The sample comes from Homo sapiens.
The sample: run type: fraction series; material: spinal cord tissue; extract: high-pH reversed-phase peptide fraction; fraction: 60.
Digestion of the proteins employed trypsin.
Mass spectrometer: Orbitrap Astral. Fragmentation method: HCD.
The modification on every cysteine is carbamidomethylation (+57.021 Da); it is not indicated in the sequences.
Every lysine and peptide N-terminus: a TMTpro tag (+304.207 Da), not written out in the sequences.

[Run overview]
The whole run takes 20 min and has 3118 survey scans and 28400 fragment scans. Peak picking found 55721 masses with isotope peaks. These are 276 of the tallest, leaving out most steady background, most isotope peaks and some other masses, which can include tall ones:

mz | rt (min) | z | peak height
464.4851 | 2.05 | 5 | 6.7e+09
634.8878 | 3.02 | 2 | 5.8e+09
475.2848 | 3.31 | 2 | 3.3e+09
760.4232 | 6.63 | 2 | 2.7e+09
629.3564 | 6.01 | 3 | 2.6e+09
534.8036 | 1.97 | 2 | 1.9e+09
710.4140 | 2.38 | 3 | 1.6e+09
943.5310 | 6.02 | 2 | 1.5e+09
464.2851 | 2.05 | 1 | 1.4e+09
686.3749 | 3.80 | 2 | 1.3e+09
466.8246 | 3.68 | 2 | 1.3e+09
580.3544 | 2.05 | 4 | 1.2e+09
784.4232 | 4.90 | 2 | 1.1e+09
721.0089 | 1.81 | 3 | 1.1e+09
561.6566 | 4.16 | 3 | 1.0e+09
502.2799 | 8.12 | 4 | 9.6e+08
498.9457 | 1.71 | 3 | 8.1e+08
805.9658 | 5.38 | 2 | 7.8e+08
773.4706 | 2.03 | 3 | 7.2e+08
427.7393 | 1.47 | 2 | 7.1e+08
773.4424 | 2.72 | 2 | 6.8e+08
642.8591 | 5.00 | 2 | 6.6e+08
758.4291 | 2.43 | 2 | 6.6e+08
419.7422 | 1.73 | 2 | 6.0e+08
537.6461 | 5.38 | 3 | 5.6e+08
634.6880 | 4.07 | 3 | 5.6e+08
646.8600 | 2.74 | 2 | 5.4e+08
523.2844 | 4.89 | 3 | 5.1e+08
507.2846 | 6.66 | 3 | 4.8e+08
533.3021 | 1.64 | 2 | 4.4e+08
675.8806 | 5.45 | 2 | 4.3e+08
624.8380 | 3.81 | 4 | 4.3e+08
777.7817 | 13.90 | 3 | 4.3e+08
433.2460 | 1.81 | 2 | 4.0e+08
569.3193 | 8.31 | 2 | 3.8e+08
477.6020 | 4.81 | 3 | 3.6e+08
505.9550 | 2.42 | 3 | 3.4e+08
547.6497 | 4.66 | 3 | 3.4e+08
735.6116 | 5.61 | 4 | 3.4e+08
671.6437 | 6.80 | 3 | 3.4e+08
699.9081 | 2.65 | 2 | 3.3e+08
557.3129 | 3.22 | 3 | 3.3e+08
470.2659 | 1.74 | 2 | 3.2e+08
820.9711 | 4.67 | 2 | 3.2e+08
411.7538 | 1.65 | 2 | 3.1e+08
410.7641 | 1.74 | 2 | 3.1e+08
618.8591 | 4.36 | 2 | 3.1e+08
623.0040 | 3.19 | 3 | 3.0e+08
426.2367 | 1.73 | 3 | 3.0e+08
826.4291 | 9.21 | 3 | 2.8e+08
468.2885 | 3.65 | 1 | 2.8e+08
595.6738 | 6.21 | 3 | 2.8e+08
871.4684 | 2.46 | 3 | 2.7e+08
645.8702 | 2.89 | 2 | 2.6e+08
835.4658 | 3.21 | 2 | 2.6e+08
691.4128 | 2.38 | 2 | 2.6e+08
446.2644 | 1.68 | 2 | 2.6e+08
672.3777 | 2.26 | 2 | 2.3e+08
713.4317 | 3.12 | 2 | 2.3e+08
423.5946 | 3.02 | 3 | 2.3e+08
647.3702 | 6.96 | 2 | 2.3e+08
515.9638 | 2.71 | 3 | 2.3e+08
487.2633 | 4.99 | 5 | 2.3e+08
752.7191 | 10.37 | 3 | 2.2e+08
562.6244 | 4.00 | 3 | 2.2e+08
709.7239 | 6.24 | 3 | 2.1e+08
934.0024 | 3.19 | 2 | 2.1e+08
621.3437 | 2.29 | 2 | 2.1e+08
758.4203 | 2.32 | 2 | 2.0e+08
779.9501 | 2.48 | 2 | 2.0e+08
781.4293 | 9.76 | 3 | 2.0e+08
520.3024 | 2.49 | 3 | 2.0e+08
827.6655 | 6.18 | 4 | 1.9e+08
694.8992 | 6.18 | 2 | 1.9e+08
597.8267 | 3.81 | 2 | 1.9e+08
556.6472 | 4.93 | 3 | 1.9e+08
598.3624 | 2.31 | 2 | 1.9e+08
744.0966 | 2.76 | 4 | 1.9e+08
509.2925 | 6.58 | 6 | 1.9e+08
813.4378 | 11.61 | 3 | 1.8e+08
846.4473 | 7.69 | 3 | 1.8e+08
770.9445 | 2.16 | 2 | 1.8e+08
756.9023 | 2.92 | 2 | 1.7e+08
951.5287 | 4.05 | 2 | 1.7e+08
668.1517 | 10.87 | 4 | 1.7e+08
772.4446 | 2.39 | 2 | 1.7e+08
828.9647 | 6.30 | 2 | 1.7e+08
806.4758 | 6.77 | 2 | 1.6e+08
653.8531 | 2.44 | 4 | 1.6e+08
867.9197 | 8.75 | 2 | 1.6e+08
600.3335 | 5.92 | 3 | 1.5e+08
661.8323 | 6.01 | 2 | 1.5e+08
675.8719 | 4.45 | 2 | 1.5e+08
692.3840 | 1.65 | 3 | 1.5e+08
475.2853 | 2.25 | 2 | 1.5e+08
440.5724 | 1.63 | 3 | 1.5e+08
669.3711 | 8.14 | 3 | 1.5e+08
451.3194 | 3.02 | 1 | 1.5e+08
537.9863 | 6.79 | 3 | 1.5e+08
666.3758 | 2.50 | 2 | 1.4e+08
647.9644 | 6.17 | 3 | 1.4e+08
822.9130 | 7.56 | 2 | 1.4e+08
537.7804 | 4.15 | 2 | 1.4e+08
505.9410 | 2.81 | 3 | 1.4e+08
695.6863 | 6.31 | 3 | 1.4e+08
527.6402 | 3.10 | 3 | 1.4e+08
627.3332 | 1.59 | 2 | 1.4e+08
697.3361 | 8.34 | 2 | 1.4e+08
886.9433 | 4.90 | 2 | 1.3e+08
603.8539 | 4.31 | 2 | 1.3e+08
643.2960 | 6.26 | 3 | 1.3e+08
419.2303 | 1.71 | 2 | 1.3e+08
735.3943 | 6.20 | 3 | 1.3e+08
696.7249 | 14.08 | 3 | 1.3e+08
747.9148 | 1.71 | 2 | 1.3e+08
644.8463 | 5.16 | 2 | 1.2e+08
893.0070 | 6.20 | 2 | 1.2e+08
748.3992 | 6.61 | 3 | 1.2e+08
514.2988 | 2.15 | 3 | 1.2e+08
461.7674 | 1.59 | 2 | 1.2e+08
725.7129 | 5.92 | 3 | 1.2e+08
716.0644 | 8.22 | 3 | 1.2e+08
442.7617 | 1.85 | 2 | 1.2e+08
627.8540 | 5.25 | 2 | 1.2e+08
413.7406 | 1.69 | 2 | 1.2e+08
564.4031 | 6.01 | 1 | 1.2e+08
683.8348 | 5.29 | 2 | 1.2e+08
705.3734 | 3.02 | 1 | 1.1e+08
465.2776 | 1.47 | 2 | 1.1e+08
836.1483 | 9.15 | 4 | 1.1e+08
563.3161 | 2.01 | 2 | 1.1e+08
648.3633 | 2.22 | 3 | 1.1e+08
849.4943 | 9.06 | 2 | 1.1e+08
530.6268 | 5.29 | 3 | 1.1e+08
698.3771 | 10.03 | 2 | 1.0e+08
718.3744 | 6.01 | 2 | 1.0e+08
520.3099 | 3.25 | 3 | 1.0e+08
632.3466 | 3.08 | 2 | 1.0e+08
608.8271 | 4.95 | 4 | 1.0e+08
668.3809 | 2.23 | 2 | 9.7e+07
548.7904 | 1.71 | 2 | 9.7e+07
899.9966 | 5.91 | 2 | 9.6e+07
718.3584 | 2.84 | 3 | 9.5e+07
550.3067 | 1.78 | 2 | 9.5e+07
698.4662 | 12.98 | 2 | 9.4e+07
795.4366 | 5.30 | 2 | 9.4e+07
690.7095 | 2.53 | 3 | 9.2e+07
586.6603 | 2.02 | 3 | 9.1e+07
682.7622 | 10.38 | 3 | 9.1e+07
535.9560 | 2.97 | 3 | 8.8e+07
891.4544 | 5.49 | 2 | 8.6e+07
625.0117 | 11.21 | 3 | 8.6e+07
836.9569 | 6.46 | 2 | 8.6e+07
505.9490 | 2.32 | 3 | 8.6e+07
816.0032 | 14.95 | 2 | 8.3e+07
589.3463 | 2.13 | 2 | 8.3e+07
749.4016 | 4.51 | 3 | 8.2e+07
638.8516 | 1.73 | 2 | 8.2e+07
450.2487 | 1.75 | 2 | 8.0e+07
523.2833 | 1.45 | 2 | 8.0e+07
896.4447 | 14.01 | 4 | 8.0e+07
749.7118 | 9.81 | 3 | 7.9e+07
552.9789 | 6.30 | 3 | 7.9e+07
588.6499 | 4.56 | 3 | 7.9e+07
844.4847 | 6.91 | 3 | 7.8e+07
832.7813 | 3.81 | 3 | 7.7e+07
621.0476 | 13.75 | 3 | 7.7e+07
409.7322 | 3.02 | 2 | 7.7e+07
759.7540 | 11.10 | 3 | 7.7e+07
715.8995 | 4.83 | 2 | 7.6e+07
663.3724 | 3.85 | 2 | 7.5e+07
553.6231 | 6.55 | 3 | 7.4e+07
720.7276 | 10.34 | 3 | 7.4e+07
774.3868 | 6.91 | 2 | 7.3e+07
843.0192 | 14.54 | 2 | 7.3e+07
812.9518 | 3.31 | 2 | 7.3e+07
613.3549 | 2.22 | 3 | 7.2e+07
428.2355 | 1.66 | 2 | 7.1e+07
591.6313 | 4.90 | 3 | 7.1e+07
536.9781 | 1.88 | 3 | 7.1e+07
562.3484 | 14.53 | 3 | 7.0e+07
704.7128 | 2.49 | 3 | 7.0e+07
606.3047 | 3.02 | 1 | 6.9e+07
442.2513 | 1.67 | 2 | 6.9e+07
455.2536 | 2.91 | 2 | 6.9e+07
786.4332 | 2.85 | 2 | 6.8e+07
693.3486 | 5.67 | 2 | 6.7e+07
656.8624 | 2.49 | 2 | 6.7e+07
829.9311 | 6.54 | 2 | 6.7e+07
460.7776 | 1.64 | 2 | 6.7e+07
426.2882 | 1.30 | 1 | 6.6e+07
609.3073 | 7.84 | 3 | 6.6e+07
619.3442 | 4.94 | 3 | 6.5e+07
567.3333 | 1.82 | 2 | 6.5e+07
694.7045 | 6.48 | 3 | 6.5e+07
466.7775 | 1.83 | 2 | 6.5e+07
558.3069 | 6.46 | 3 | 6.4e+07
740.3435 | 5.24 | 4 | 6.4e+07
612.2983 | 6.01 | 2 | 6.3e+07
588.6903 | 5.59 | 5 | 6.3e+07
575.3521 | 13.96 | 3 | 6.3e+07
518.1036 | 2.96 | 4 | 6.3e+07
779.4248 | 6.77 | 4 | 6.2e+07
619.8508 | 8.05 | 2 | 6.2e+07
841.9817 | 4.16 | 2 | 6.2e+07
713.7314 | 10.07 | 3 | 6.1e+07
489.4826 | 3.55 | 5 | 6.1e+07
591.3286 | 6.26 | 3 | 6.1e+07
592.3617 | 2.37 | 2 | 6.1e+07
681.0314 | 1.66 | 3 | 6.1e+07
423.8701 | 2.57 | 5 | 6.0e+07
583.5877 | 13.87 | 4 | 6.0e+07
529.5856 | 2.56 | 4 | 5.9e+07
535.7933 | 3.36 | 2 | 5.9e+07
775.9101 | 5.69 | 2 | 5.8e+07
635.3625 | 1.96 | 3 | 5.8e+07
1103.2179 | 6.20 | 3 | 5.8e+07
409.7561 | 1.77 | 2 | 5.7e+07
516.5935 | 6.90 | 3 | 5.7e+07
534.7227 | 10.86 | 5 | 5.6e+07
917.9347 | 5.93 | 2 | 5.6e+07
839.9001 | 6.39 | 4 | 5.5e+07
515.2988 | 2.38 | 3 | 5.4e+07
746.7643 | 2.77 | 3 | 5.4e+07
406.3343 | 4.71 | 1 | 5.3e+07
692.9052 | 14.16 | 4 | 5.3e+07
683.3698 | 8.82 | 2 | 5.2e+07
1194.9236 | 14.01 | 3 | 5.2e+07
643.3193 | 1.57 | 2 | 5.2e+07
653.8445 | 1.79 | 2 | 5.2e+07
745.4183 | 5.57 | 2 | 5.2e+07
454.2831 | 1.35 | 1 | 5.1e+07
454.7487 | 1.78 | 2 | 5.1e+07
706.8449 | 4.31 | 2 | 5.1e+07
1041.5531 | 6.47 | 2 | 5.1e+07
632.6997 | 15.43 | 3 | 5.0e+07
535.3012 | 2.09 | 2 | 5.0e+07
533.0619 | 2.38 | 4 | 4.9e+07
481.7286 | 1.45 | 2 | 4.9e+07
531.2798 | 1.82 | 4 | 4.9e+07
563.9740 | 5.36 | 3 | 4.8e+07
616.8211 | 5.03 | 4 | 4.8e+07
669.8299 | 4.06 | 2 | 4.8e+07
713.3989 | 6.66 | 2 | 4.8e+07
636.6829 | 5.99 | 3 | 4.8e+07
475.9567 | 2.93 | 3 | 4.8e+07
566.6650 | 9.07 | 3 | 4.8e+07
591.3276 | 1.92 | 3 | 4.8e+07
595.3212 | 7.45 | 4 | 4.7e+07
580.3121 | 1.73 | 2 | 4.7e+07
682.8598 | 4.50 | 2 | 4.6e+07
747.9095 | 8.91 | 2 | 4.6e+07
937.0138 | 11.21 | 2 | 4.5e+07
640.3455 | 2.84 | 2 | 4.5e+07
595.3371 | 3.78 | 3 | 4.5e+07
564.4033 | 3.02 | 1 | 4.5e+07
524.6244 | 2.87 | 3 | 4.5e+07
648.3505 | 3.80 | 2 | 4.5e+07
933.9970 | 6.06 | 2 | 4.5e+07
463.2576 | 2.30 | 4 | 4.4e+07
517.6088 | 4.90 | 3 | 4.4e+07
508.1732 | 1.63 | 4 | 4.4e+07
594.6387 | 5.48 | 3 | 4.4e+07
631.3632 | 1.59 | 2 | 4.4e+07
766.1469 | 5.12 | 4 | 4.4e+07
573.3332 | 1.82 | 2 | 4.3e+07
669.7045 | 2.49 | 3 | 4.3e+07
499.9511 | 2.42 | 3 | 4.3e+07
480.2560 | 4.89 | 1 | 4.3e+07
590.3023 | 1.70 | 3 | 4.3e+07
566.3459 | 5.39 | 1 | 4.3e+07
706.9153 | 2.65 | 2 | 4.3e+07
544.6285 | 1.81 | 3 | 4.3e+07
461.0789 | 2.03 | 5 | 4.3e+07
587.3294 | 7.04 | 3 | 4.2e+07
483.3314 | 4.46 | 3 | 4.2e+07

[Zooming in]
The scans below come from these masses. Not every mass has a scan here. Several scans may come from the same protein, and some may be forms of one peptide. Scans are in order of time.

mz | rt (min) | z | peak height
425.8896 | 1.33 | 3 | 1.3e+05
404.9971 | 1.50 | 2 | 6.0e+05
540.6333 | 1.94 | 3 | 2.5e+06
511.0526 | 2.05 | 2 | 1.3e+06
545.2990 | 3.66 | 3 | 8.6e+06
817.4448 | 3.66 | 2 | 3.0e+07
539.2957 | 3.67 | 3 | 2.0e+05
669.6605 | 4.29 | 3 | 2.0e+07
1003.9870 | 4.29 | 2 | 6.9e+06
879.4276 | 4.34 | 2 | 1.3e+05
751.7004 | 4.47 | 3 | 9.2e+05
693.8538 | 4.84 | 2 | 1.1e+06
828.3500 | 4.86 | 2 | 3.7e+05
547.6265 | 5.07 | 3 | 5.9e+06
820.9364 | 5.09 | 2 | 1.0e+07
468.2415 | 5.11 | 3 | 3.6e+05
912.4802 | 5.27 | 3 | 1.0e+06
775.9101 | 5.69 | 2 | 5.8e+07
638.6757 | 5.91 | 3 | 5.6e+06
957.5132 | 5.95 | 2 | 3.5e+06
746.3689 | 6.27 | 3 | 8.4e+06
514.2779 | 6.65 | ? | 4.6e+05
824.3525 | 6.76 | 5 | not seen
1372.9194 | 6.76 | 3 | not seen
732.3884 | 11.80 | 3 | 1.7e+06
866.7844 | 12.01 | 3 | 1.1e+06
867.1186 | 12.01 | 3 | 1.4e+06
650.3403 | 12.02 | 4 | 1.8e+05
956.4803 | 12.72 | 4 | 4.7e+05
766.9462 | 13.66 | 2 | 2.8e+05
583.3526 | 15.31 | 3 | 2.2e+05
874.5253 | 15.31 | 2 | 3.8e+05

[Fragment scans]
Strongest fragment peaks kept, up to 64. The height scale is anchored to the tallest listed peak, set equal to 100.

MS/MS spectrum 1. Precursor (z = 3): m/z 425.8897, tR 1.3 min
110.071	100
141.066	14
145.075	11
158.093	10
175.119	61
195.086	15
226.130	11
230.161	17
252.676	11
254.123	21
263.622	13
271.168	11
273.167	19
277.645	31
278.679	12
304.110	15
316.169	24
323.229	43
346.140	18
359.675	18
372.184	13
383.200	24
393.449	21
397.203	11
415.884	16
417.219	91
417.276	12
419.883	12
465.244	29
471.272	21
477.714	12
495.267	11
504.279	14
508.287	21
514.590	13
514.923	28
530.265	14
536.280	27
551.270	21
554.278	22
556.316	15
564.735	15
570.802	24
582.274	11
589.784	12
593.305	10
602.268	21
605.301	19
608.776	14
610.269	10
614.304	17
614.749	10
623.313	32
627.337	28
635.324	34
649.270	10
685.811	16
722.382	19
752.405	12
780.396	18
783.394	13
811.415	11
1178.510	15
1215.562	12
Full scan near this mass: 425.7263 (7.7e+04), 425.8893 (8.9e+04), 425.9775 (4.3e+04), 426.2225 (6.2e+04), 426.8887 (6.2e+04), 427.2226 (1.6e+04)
Peptide: CASVHGANR
Reliability: 0.99
Competing matches: n/a
From: Succinate dehydrogenase [ubiquinone] flavoprotein subunit, mitochondrial (SDHA, P31040)
Assigned peaks:
110.071: H immonium
158.093: y1-NH3
175.119: y1
277.645: y5++
397.203: y8-H2O++
417.219: y4
419.883: precursor-H2O+++
465.244: b1
508.287: a2
536.280: b2
551.270: b8++
554.278: y5
605.301: b3-H2O
623.313: b3
722.382: b4
811.415: y8

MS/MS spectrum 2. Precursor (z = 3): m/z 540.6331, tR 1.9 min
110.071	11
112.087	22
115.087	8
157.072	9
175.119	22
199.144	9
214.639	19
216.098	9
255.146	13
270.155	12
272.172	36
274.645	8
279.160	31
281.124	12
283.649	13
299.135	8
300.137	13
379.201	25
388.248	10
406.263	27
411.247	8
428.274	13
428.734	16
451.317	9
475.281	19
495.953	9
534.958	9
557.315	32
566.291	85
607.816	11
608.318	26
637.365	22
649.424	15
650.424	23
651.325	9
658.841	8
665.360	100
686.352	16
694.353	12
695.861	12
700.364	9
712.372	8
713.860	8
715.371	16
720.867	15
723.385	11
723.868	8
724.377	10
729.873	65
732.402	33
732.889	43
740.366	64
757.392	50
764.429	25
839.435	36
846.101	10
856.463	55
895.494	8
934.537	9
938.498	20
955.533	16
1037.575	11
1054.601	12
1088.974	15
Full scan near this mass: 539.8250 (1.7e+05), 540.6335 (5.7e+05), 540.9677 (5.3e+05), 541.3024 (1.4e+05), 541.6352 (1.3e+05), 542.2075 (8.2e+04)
Peptide: TCVVVAEERPR
Reliability: 0.99
Competing matches: n/a
From: Disco-interacting protein 2 homolog B (DIP2B, Q9P265) (or a close relative)
Assigned peaks:
112.087: R-NH3 immonium
175.119: y1
199.144: internal-VV
214.639: y3++
255.146: y2-NH3
270.155: y4-H2O++
272.172: y2
279.160: y4++
379.201: y6++
406.263: b1
411.247: y3-NH3
428.274: y3
428.734: y7++
534.958: precursor-NH3+++
557.315: y4
566.291: b2
607.816: y10++
637.365: a3
665.360: b3
686.352: y5
723.385: b10++
740.366: y6-NH3
757.392: y6
764.429: b4
839.435: y7-NH3
856.463: y7
934.537: b6
938.498: y8-NH3
955.533: y8
1037.575: y9-NH3
1054.601: y9

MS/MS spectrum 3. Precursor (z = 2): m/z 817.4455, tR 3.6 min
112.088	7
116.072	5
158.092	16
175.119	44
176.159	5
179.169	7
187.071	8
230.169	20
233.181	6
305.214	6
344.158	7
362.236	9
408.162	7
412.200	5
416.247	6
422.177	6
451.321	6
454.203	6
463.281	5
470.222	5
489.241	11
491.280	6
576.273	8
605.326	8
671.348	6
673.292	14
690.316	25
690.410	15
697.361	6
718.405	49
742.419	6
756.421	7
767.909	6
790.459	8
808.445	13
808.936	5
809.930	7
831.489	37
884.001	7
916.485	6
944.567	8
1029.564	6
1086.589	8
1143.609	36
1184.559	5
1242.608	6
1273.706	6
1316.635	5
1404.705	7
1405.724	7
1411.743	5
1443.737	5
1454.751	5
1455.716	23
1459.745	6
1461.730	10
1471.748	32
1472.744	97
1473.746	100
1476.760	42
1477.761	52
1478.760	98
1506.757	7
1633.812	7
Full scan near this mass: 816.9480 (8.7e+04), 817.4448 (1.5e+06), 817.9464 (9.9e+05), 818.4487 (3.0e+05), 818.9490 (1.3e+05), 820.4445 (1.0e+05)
Peptide: GEGGILINSQGER
Reliability: 0.99
Competing matches: n/a
From: Succinate dehydrogenase [ubiquinone] flavoprotein subunit, mitochondrial (SDHA, P31040)
Assigned peaks:
112.088: R-NH3 immonium
158.092: y1-NH3
175.119: y1
305.214: tag ion
344.158: y3-NH3
362.236: b1
463.281: a2
489.241: y4
491.280: b2
576.273: y5
605.326: b4
673.292: y6-NH3
690.316: y6
690.410: a5
718.405: b5
808.445: precursor-H2O++
808.936: precursor-NH3++
831.489: b6
916.485: y8
944.567: b7
1029.564: y9
1086.589: y10
1143.609: y11
1273.706: b10

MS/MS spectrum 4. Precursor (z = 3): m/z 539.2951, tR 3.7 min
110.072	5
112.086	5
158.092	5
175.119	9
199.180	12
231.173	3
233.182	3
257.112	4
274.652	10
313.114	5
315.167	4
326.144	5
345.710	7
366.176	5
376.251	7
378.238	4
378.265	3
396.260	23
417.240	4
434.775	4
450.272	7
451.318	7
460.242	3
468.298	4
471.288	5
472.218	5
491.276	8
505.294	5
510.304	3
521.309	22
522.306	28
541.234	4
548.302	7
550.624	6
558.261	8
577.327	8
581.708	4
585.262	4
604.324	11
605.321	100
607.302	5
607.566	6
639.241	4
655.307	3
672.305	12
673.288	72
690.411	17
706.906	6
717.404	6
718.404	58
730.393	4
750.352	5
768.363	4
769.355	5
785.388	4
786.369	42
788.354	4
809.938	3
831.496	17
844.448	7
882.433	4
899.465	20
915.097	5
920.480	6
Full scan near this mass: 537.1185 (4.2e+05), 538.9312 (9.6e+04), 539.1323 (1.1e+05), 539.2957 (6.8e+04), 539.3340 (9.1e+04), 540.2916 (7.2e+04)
Relative to scan 3, the neutral mass is about 18.01 Da lighter. Shared peaks include scan 3's b2, b4, b5, b6 and y1. Moved by the same mass: scan 3's y5 to 558.261, y6 to 672.305.
Peptide: GEGGILINS(-h2o)QGER
Reliability: 0.55
Competing matches: GEGGILINSQGE(-h2o)R - 0.35
Positional isomers that this scan does not fully resolve.
From: Succinate dehydrogenase [ubiquinone] flavoprotein subunit, mitochondrial (SDHA, P31040)
Assigned peaks (first sequence):
112.086: R-NH3 immonium
158.092: y1-NH3
175.119: y1
472.218: y4-NH3
491.276: b2
541.234: y5-NH3
548.302: b3
558.261: y5
577.327: a4
605.321: b4
672.305: y6
690.411: a5
718.404: b5
768.363: y7-NH3
785.388: y7
831.496: b6

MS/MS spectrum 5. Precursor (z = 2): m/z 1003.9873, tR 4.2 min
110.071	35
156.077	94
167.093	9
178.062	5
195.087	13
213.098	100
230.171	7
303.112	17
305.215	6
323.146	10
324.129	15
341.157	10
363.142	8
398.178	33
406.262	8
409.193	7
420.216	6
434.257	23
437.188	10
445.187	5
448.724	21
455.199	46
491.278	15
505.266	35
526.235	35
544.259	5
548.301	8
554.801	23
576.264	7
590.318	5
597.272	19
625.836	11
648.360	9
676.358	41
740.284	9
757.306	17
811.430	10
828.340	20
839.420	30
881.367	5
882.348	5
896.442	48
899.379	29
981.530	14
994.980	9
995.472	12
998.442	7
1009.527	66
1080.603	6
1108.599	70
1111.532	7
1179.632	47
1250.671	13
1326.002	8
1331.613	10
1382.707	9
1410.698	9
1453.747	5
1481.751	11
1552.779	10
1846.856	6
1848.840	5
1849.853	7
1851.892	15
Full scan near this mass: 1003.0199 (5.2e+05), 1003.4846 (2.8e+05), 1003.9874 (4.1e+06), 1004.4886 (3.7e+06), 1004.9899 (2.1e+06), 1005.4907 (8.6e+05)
Peptide: EGGQYGLVAACAAGGQGH
Reliability: 0.99
Competing matches: n/a
From: Trifunctional enzyme subunit beta, mitochondrial (HADHB, P55084)
Assigned peaks:
110.071: H immonium
156.077: y1
195.087: y2-H2O
213.098: y2
303.112: internal-AAC
305.215: tag ion
323.146: y3-H2O
324.129: y3-NH3
341.157: y3
398.178: y4
406.262: a1
434.257: b1
455.199: y5
491.278: b2
526.235: y6
548.301: b3
576.264: y13-NH3++
597.272: y7
648.360: a4
676.358: b4
740.284: y8-NH3
757.306: y8
811.430: a5
828.340: y9
839.420: b5
882.348: y10-NH3
896.442: b6
899.379: y10
981.530: a7
994.980: precursor-H2O++
995.472: precursor-NH3++
998.442: y11
1009.527: b7
1080.603: a8
1108.599: b8
1111.532: y12
1179.632: b9
1250.671: b10
1331.613: y14
1382.707: a11
1410.698: b11
1552.779: b13
1851.892: b17

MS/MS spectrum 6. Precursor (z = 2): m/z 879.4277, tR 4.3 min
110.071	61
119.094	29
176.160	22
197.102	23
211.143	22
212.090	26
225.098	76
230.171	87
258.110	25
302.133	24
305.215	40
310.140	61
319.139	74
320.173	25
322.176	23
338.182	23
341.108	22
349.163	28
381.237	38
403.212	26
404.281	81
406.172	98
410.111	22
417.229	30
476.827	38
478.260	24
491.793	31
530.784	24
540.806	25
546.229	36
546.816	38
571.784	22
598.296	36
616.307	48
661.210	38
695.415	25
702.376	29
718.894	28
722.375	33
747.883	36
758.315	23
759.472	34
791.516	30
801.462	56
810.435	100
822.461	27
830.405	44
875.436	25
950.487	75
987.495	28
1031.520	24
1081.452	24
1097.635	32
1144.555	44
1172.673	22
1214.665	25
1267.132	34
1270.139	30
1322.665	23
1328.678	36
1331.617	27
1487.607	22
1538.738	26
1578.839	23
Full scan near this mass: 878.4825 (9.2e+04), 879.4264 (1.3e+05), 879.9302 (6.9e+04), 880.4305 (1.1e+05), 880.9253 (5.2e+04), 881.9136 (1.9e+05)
Peptide: VYQDM(ox)GQPLSHY
Reliability: 0.99
Competing matches: n/a
From: 1-phosphatidylinositol 4,5-bisphosphate phosphodiesterase delta-1 (PLCD1, P51178)
Assigned peaks:
110.071: H immonium
305.215: tag ion
319.139: y2
320.173: internal-LSH-H2O
338.182: internal-LSH
404.281: b1
406.172: y3
598.296: y5-H2O
616.307: y5
695.415: b3
810.435: b4
950.487: b6-CH4SO

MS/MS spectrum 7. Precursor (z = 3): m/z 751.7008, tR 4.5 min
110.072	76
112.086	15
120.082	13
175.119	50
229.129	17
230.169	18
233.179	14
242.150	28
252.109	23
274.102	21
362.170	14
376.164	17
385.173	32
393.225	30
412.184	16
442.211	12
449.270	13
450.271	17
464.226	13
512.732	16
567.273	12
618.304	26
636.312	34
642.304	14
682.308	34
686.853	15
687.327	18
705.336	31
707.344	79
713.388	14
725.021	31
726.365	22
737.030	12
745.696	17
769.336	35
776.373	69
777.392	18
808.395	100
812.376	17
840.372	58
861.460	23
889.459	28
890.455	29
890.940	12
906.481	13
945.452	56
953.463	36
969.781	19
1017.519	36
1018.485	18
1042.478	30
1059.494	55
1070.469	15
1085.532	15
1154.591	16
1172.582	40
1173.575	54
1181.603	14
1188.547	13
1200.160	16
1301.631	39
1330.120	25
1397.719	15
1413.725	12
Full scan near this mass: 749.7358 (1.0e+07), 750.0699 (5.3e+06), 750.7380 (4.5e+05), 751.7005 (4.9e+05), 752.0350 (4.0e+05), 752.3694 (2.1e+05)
Peptide: M(ox)DDSALQLNHTANEFAR
Reliability: 0.99
Competing matches: n/a
From: Sorting nexin-18 (SNX18, Q96RF0)
Assigned peaks:
110.072: H immonium
112.086: R-NH3 immonium
120.082: F immonium
175.119: y1
229.129: y2-NH3
242.150: internal-LQ
252.109: internal-NH
274.102: internal-DSA
393.225: y3
464.226: y8-H2O++
567.273: b2
618.304: y5-H2O
636.312: y5
642.304: y11-NH3++
682.308: b3
705.336: b4-CH4SO
707.344: y6
745.696: precursor-H2O+++
769.336: b4
776.373: b5-CH4SO
777.392: y14-H2O++
808.395: y7
812.376: a5
840.372: b5
889.459: b6-CH4SO
890.455: b6-CH4SO iso1
945.452: y8
953.463: b6
1017.519: b7-CH4SO
1042.478: y9-NH3
1059.494: y9
1172.582: y10
1173.575: y10 iso1
1413.725: y12

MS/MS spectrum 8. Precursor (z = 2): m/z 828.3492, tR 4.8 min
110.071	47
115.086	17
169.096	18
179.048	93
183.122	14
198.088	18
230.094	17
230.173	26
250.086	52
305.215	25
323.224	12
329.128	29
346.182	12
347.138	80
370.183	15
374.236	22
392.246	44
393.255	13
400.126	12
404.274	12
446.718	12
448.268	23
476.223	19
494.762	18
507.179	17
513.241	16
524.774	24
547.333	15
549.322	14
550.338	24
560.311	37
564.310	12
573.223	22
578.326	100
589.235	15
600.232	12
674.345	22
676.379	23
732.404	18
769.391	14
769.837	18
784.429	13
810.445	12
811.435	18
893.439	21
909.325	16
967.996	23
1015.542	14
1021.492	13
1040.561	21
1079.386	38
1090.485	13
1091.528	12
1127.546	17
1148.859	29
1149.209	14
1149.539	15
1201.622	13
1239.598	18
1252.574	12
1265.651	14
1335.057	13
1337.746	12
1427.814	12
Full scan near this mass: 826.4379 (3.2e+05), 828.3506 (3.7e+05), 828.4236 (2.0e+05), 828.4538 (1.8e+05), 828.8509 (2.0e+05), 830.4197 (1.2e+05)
Peptide: SWPGCQECPAC
Reliability: 0.99
Competing matches: n/a
From: Laminin subunit gamma-1 (LAMC1, P11047)
Assigned peaks:
179.048: y1
250.086: y2
305.215: tag ion
329.128: y3-H2O
347.138: y3
392.246: b1
550.338: a2
560.311: b2-H2O
578.326: b2
732.404: b4
1149.539: b7

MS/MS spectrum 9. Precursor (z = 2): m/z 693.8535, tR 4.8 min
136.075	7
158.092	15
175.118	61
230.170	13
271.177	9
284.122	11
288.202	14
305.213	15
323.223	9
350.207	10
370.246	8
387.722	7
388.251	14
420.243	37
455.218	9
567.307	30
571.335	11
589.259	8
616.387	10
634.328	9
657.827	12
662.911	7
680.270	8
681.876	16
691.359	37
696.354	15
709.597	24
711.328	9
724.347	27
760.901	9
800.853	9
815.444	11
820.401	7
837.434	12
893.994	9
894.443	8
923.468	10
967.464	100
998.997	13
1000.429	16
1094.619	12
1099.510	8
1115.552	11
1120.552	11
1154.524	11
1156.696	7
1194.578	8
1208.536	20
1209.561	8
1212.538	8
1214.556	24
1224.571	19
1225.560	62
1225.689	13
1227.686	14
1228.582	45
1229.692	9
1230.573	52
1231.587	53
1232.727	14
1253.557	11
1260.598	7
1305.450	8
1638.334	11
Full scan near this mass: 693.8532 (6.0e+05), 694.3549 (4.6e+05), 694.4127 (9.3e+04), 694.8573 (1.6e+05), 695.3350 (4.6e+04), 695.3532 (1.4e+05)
Peptide: DFEGCSVLR
Reliability: 0.99
Competing matches: n/a
From: Tyrosine-protein phosphatase non-receptor type 23 (PTPN23, Q9H3S7)
Assigned peaks:
158.092: y1-NH3
175.118: y1
271.177: y2-NH3
288.202: y2
305.213: tag ion
370.246: y3-NH3
420.243: b1
567.307: b2
634.328: y5
691.359: y6
696.354: b3
820.401: y7
967.464: y8
1000.429: b6
1099.510: b7
1194.578: b8-H2O

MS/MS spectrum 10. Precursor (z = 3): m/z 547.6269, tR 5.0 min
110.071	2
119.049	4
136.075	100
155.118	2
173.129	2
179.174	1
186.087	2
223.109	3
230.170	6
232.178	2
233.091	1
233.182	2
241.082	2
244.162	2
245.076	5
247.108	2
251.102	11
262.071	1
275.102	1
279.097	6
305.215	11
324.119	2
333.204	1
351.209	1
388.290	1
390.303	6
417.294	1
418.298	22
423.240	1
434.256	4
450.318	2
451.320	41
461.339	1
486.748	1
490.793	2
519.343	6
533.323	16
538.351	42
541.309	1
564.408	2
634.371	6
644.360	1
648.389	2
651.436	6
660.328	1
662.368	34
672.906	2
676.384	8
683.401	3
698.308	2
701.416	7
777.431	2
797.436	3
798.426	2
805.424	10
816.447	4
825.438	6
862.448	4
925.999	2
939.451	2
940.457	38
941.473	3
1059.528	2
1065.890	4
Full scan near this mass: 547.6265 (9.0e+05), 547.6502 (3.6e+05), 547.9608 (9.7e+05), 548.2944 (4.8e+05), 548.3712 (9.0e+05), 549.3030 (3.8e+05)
Peptide: IDEYDYSK
Reliability: 0.99
Competing matches: n/a
From: Succinate dehydrogenase [ubiquinone] flavoprotein subunit, mitochondrial (SDHA, P31040)
Assigned peaks:
136.075: Y immonium
223.109: internal-YS-CO
233.091: internal-YS-H2O
245.076: internal-DE
251.102: internal-YS
279.097: internal-YD
305.215: tag ion
351.209: y3++
390.303: a1
418.298: b1
451.320: y1
533.323: b2
538.351: y2
634.371: a3
644.360: b3-H2O
662.368: b3
683.401: y3-H2O
701.416: y3
797.436: a4
798.426: y4-H2O
816.447: y4
825.438: b4
940.457: b5

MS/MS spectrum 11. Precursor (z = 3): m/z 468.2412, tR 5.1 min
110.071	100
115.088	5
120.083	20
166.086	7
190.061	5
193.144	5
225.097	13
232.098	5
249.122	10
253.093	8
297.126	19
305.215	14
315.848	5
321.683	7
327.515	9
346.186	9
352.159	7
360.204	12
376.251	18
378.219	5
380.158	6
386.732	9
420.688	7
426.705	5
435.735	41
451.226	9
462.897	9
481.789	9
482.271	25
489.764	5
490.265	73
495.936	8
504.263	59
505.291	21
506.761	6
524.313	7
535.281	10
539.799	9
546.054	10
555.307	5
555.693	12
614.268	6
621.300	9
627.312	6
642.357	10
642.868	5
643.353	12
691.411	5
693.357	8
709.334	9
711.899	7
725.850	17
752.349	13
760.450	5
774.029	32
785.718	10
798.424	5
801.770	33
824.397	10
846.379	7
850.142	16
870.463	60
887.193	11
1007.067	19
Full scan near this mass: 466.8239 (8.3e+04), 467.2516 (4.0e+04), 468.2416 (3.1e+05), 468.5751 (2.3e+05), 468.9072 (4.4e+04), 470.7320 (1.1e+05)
Peptide: AEHLDHVMF
Reliability: 0.99
Competing matches: n/a
From: Phosphoacetylglucosamine mutase (PGM3, O95394)
Assigned peaks:
110.071: H immonium
120.083: F immonium
166.086: y1
297.126: y2
305.215: tag ion
321.683: b3++
352.159: internal-DHV
376.251: b1
378.219: b4++
435.735: b5++
504.263: b6++
505.291: b2
642.357: b3
870.463: b5

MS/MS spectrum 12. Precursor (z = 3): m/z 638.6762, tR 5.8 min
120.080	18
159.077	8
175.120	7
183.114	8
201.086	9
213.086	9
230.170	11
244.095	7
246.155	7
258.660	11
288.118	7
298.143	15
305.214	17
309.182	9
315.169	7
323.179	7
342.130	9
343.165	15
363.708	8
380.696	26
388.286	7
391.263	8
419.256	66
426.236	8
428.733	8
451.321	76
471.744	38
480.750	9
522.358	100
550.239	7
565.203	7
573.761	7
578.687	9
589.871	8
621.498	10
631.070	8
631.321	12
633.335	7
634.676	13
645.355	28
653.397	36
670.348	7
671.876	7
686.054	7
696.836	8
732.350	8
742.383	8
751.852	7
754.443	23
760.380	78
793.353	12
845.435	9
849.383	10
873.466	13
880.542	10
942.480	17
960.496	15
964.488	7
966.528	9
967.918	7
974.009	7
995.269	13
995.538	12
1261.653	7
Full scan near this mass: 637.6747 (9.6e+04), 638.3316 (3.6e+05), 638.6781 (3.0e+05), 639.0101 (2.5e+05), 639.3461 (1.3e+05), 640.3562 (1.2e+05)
Peptide: NPEDLSAETMAK
Reliability: 0.99
Competing matches: n/a
From: Protein phosphatase methylesterase 1 (PPME1, Q9Y570)
Assigned peaks:
159.077: internal-SA
201.086: internal-AE
288.118: internal-SAE
305.214: tag ion
342.130: internal-PED
391.263: a1
419.256: b1
451.321: y1
522.358: y2
645.355: b3
653.397: y3
754.443: y4
760.380: b4
873.466: b5
942.480: b6-H2O
960.496: b6

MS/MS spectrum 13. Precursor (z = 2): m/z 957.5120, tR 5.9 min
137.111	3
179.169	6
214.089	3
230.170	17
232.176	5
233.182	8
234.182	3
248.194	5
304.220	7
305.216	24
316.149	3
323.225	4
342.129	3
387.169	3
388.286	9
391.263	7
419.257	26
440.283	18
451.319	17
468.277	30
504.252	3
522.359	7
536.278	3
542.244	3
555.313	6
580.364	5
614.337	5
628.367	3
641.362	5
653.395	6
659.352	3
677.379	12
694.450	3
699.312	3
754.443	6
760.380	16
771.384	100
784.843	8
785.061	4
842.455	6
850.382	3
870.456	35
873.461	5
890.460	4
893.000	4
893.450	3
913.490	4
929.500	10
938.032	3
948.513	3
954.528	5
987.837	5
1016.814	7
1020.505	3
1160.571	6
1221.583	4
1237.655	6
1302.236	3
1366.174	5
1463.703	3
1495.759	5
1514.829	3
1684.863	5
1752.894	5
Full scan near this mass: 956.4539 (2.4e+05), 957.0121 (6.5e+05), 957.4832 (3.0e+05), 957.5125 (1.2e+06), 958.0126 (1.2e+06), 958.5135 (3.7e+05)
The same neutral mass as scan 12, in a different charge state and at about the same time. Shared peaks include that scan's b1, b4, b5, y1, y2, y3 and y4.
Peptide: NPEDLSAETMAK
Reliability: 0.99
Competing matches: n/a
From: Protein phosphatase methylesterase 1 (PPME1, Q9Y570)
Assigned peaks:
305.216: tag ion
316.149: internal-DLS
342.129: internal-PED
391.263: a1
419.257: b1
451.319: y1
522.359: y2
542.244: internal-PEDLS
653.395: y3
754.443: y4
760.380: b4
873.461: b5
948.513: precursor-H2O++
954.528: y6
1160.571: b8
1463.703: b11
1495.759: y11

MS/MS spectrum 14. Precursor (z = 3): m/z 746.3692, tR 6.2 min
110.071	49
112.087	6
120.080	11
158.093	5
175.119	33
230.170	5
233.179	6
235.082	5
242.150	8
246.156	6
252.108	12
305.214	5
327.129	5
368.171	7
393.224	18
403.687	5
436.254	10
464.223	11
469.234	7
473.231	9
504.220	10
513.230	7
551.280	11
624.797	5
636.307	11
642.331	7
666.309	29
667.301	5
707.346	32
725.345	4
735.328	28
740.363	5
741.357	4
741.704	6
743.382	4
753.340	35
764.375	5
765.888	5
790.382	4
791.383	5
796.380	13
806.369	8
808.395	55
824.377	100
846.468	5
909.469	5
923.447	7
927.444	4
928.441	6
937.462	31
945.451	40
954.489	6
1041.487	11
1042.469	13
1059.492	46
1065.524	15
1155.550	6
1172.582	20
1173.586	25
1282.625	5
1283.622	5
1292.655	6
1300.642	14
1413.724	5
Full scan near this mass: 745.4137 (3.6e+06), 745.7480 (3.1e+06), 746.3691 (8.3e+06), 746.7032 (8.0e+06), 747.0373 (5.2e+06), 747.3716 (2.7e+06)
Compared with scan 7, this peptide measures about 15.99 Da lighter. Recurring here: scan 7's y3, y5, y6, y7, y8, y9, y10 and y12. Moved by the same mass: that scan's b2 to 551.280, b3 to 666.309, b4 to 753.340, b5 to 824.377, b6 to 937.462.
Peptide: MDDSALQLNHTANEFAR
Reliability: 0.99
Competing matches: n/a
From: Sorting nexin-18 (SNX18, Q96RF0)
Assigned peaks:
110.071: H immonium
112.087: R-NH3 immonium
120.080: F immonium
158.093: y1-NH3
175.119: y1
242.150: internal-LQ
246.156: y2
252.108: internal-NH
305.214: tag ion
393.224: y3
436.254: b1
464.223: y8-H2O++
473.231: y8++
551.280: b2
636.307: y5
666.309: b3
707.346: y6
725.345: a4
735.328: b4-H2O
740.363: precursor-H2O+++
753.340: b4
765.888: b11++
790.382: y7-H2O
796.380: a5
806.369: b5-H2O
808.395: y7
824.377: b5
909.469: a6
927.444: y8-H2O
937.462: b6
945.451: y8
1041.487: y9-H2O
1042.469: y9-NH3
1059.492: y9
1065.524: b7
1155.550: y10-NH3
1172.582: y10
1173.586: y10 iso1
1282.625: y11-H2O
1283.622: y11-NH3
1292.655: b9
1300.642: y11
1413.724: y12

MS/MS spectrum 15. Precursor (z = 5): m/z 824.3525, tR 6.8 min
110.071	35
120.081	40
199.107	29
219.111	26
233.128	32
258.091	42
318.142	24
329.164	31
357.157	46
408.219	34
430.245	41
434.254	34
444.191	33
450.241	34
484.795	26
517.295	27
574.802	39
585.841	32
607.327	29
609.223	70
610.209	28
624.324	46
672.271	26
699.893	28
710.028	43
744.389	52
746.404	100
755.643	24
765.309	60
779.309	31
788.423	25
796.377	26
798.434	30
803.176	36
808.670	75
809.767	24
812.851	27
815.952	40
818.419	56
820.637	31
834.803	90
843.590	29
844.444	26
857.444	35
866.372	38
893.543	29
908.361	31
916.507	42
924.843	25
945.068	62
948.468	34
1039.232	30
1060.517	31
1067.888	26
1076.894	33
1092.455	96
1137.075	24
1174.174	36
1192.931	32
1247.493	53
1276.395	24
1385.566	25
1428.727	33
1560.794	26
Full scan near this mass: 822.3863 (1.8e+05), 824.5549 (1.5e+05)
Peptide: ETPNLGPYSPCVLCACN(deam)GHSETCDPETGVCNCR selected as M+1
Reliability: 0.70
Competing matches: ETPNLGPYSPCVLCACNGHSETCDPETGVCNCR selected as M+2 - 0.20
The 1 Da shift has two readings: isotope or deamidation.
From: Laminin subunit gamma-1 (LAMC1, P11047)
Assigned peaks (first sequence):
110.071: H immonium
318.142: internal-GPY
357.157: internal-PCV
434.254: b1
444.191: internal-SPCV
517.295: b2-H2O
609.223: y4
746.404: b4
765.309: y6
866.372: y7
916.507: b6
1092.455: y9
1192.931: y20++

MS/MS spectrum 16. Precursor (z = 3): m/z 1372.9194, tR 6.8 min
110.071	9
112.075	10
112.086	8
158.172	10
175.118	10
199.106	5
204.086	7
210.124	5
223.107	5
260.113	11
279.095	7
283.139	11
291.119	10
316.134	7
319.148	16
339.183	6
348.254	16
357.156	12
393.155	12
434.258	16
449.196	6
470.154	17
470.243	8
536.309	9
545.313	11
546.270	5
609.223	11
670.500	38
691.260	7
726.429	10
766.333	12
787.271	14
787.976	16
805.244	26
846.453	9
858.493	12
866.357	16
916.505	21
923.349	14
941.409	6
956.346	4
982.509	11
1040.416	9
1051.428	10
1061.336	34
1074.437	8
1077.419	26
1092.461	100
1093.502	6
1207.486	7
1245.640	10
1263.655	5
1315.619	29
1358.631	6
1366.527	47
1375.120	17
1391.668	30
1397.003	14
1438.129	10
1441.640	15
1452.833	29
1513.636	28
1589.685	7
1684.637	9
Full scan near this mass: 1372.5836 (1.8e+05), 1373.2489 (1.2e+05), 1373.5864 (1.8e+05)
Peptide: ETPNLGPYSPCVLCACNGHSETCDPETGVCNCR selected as M+1
Reliability: 0.90
Competing matches: n/a
From: Laminin subunit gamma-1 (LAMC1, P11047)
Assigned peaks:
110.071: H immonium
112.086: R-NH3 immonium
175.118: y1
357.156: internal-PCV
434.258: b1
449.196: y3
470.243: internal-PCVL
609.223: y4
691.260: y5-NH3
866.357: y7
916.505: b6
1074.437: y9-H2O
1092.461: y9
1207.486: y10
1245.640: b9-H2O
1263.655: b9
1375.120: b22++
1684.637: y14

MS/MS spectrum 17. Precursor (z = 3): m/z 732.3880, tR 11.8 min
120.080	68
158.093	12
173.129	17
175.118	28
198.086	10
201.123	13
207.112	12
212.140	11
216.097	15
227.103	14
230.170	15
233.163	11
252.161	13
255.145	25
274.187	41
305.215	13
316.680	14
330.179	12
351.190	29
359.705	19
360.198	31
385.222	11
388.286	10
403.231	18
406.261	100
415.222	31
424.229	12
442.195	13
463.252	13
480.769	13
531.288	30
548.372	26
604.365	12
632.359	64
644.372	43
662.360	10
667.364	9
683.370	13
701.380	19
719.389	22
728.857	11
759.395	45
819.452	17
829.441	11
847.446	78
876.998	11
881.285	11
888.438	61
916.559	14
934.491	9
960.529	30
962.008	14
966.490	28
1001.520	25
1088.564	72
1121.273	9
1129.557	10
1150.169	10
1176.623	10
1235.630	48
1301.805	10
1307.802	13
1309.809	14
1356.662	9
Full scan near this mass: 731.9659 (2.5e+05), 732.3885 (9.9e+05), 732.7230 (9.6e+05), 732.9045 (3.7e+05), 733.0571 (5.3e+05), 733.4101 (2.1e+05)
Peptide: TPESQLFSIEDIQEVR
Reliability: 0.99
Competing matches: n/a
From: 1-phosphatidylinositol 4,5-bisphosphate phosphodiesterase delta-1 (PLCD1, P51178)
Assigned peaks:
120.080: F immonium
158.093: y1-NH3
173.129: internal-SI-CO
175.118: y1
198.086: internal-SQ-H2O
201.123: internal-SI
216.097: internal-SQ
227.103: internal-PE
274.187: y2
305.215: tag ion
385.222: y3-H2O
403.231: y3
406.261: b1
442.195: internal-PESQ
531.288: y4
604.365: a3
632.359: b3
644.372: y5
701.380: b4-H2O
719.389: b4
759.395: y6
819.452: a5
829.441: b5-H2O
847.446: b5
888.438: y7
960.529: b6
1001.520: y8
1088.564: y9
1176.623: b8-H2O
1235.630: y10

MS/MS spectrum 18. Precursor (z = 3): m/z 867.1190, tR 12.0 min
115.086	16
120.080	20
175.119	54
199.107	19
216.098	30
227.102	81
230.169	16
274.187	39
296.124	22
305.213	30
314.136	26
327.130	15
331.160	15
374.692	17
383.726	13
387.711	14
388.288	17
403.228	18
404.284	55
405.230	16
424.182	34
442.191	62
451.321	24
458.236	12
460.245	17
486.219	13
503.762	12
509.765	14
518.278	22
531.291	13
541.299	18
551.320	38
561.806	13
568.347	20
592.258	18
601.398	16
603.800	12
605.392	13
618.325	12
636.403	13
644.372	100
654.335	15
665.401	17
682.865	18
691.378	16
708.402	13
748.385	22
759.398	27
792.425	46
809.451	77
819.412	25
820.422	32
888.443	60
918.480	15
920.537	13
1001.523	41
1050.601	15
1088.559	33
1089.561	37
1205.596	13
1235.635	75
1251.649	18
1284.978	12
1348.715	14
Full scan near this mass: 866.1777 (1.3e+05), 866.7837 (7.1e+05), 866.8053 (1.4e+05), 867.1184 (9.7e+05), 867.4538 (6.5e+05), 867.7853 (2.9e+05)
Peptide: VM(ox)RTPESQ(deam)LFSIEDIQEVR selected as M+1
Reliability: 0.85
Competing matches: n/a
From: 1-phosphatidylinositol 4,5-bisphosphate phosphodiesterase delta-1 (PLCD1, P51178)
Assigned peaks:
120.080: F immonium
175.119: y1
274.187: y2
296.124: internal-PES-H2O
305.213: tag ion
314.136: internal-PES
403.228: y3
404.284: b1
486.219: internal-EDIQ
531.291: y4
551.320: b2
618.325: y10++
644.372: y5
759.398: y6
888.443: y7
1001.523: y8
1088.559: y9
1089.561: b16-H2O++
1235.635: y10
1348.715: y11

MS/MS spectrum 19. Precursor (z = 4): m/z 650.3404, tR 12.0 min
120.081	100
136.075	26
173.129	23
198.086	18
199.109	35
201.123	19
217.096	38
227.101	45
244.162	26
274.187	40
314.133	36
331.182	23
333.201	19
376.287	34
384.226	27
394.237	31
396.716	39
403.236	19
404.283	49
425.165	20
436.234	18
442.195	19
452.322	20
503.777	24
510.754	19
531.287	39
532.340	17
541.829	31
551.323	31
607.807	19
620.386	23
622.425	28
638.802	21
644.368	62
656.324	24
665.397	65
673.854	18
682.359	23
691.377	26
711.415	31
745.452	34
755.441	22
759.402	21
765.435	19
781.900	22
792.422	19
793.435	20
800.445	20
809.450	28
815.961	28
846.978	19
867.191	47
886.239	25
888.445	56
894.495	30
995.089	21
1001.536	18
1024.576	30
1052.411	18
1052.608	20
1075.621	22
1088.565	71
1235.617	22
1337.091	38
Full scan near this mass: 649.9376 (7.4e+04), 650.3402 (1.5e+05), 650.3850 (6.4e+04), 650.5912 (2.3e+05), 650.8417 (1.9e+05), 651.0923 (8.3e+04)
Relative to scan 17, this peptide measures about 403.19 Da heavier. Recurring here: that scan's y3, y4, y5, y6, y7, y8, y9 and y10.
Peptide: VM(ox)RTPESQ(deam)LFSIEDIQEVR
Reliability: 0.90
Competing matches: n/a
From: 1-phosphatidylinositol 4,5-bisphosphate phosphodiesterase delta-1 (PLCD1, P51178)
Assigned peaks:
120.081: F immonium
274.187: y2
314.133: internal-PES
376.287: a1
403.236: y3
404.283: b1
531.287: y4
551.323: b2
644.368: y5
673.854: b9-NH3++
682.359: b9++
759.402: y6
888.445: y7
1001.536: y8
1088.565: y9
1235.617: y10

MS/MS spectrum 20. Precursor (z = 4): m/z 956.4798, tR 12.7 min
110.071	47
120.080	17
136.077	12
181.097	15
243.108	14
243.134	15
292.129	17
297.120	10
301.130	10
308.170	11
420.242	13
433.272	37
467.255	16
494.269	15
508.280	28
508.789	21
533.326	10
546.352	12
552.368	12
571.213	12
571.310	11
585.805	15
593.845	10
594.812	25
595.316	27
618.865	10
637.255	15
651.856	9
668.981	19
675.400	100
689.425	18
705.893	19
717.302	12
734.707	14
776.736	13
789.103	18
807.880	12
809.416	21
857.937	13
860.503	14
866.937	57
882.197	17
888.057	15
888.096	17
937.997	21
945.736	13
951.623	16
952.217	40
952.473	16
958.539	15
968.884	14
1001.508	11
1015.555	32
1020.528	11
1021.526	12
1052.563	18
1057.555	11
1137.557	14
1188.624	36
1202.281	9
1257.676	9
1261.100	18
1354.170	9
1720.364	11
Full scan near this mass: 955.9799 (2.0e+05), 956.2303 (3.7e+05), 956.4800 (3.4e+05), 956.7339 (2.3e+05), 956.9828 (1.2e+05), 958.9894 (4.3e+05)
Peptide: QLEPWGLEYQEANQVDWELPASDEHTK selected as M+2
Reliability: 0.85
Competing matches: n/a
From: Protein prune homolog 2 (PRUNE2, Q8WUY3)
Assigned peaks:
110.071: H immonium
136.077: Y immonium
433.272: b1
467.255: y5++
546.352: b2
552.368: y2
585.805: y8-H2O++
594.812: y8++
595.316: y8++ iso1
637.255: internal-PASDEH
675.400: b3
689.425: y3
958.539: b5
1015.555: b6
1020.528: y6
1021.526: y6 iso1
1188.624: y8
1257.676: b8

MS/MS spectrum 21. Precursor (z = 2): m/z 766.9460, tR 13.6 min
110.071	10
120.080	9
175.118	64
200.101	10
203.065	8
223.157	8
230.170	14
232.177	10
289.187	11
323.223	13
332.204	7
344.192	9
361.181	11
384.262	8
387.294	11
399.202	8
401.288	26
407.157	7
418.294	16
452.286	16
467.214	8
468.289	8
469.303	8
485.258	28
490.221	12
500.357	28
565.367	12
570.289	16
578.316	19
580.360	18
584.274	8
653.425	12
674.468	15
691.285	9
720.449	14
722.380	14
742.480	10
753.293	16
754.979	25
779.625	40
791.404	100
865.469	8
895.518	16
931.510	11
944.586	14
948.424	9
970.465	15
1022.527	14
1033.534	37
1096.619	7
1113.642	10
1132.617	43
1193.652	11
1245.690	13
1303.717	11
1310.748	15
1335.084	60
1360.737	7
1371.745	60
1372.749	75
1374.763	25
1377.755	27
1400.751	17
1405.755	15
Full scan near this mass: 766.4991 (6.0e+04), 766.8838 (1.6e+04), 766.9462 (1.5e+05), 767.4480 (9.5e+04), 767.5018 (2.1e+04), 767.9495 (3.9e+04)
Peptide: DLEELEVILR
Reliability: 0.99
Competing matches: n/a
From: Regulator of microtubule dynamics protein 3 (RMDN3, Q96TC7)
Assigned peaks:
175.118: y1
384.262: y3-NH3
401.288: y3
485.258: internal-LEEL
500.357: y4
742.480: y6
791.404: b4
1033.534: b6
1096.619: y9-NH3
1113.642: y9
1132.617: b7
1245.690: b8

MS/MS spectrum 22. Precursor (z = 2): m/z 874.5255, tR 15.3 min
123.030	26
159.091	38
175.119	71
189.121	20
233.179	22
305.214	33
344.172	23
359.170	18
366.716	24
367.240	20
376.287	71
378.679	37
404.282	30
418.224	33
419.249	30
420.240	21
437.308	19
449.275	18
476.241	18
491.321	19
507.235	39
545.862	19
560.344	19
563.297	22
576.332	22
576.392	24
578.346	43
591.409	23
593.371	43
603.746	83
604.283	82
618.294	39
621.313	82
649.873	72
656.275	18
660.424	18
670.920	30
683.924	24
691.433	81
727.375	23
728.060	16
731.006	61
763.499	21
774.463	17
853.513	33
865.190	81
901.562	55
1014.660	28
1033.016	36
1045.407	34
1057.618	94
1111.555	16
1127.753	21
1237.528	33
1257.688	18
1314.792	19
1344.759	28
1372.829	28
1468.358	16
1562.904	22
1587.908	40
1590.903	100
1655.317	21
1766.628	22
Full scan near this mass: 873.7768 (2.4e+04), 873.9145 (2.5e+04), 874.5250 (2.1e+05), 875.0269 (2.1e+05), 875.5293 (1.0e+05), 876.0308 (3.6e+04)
Peptide: VSSLPLLLPYWR
Reliability: 0.99
Competing matches: n/a
From: Isoamyl acetate-hydrolyzing esterase 1 homolog (IAH1, Q2TAA2)
Assigned peaks:
159.091: W immonium
175.119: y1
305.214: tag ion
344.172: y2-NH3
376.287: a1
404.282: b1
491.321: b2
507.235: y3-NH3
560.344: b3-H2O
578.346: b3
604.283: y4-NH3
621.313: y4
691.433: b4
901.562: b6
1014.660: b7
1057.618: y8
1127.753: b8
1344.759: y11

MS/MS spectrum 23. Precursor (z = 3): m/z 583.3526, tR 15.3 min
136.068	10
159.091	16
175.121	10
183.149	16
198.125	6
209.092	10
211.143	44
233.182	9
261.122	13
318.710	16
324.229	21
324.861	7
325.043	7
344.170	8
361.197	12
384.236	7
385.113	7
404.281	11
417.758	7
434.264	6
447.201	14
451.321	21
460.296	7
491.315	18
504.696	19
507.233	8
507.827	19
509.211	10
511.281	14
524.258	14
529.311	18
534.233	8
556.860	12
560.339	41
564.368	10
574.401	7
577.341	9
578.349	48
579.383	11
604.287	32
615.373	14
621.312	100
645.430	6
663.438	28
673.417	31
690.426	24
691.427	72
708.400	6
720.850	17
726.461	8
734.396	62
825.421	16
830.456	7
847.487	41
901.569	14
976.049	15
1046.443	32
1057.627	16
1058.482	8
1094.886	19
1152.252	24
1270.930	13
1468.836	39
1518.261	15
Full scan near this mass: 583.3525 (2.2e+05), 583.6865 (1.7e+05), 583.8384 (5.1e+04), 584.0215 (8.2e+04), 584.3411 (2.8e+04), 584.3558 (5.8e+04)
The same neutral mass as scan 22, at another charge and at about the same time. Recurring here: that scan's b1, b2, b3, b4, b6, y1, y4 and y8.
Peptide: VSSLPLLLPYWR
Reliability: 0.99
Competing matches: n/a
From: Isoamyl acetate-hydrolyzing esterase 1 homolog (IAH1, Q2TAA2)
Assigned peaks:
159.091: W immonium
175.121: y1
183.149: internal-LP-CO
211.143: internal-LP
261.122: internal-PY
324.229: internal-LPL
344.170: y2-NH3
361.197: y2
404.281: b1
447.201: internal-PYW
491.315: b2
507.233: y3-NH3
524.258: y3
529.311: y8++
560.339: b3-H2O
577.341: precursor-H2O+++
578.349: b3
604.287: y4-NH3
621.312: y4
663.438: a4
673.417: b4-H2O
691.427: b4
734.396: y5
830.456: y6-NH3
847.487: y6
901.569: b6
1057.627: y8

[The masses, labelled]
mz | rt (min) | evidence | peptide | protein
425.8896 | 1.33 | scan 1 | CASVHGANR | SDHA
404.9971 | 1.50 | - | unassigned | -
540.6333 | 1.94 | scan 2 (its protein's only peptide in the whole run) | TCVVVAEERPR | DIP2B (or a close relative) (rests on one peptide)
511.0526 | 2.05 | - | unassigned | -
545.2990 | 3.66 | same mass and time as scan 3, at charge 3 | GEGGILINSQGER | SDHA
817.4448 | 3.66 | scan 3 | GEGGILINSQGER | SDHA
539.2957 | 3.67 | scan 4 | GEGGILINS(-h2o)QGER (site uncertain) | SDHA
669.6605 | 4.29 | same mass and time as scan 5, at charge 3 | EGGQYGLVAACAAGGQGH | HADHB
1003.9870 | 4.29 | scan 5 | EGGQYGLVAACAAGGQGH | HADHB
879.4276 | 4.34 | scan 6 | VYQDM(ox)GQPLSHY | PLCD1
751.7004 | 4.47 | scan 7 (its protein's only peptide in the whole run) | M(ox)DDSALQLNHTANEFAR | SNX18 (rests on one peptide)
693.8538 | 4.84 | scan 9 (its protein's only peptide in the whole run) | DFEGCSVLR | PTPN23 (rests on one peptide)
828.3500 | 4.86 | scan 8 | SWPGCQECPAC | LAMC1
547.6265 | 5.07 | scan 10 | IDEYDYSK | SDHA
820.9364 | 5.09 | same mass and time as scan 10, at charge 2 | IDEYDYSK | SDHA
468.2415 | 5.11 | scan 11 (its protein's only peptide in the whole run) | AEHLDHVMF | PGM3 (rests on one peptide)
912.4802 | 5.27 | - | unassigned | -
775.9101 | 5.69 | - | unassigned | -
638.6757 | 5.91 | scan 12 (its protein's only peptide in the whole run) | NPEDLSAETMAK | PPME1 (rests on one peptide)
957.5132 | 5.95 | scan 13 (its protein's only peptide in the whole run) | NPEDLSAETMAK | PPME1 (rests on one peptide)
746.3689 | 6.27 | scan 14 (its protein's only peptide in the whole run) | MDDSALQLNHTANEFAR | SNX18 (rests on one peptide)
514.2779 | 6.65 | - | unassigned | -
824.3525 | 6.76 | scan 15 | ETPNLGPYSPCVLCACN(deam)GHSETCDPETGVCNCR selected as M+1 (uncertain) | LAMC1
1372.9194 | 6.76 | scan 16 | ETPNLGPYSPCVLCACNGHSETCDPETGVCNCR selected as M+1 | LAMC1
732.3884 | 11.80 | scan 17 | TPESQLFSIEDIQEVR | PLCD1
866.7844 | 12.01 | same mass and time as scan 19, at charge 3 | VM(ox)RTPESQ(deam)LFSIEDIQEVR | PLCD1
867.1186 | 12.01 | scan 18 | VM(ox)RTPESQ(deam)LFSIEDIQEVR selected as M+1 | PLCD1
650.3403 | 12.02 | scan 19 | VM(ox)RTPESQ(deam)LFSIEDIQEVR | PLCD1
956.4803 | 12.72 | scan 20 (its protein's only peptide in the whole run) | QLEPWGLEYQEANQVDWELPASDEHTK selected as M+2 | PRUNE2 (rests on one peptide)
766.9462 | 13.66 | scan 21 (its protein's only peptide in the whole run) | DLEELEVILR | RMDN3 (rests on one peptide)
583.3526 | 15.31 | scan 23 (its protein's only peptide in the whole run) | VSSLPLLLPYWR | IAH1 (rests on one peptide)
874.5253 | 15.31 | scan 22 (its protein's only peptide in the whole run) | VSSLPLLLPYWR | IAH1 (rests on one peptide)

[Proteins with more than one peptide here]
- Scans 1, 3, 4 and 10: 3 peptides of Succinate dehydrogenase [ubiquinone] flavoprotein subunit, mitochondrial (SDHA, P31040). These scans cover residues 313-325, 443-451 and 601-608 of its 664 residues.
- Scans 6, 17, 18 and 19: 3 peptides of 1-phosphatidylinositol 4,5-bisphosphate phosphodiesterase delta-1 (PLCD1, P51178). These scans cover residues 58-76 and 294-305 of its 756 residues.
- Scans 8, 15 and 16: 2 peptides of Laminin subunit gamma-1 (LAMC1, P11047). These scans cover residues 711-743 and 1024-1034 of its 1609 residues.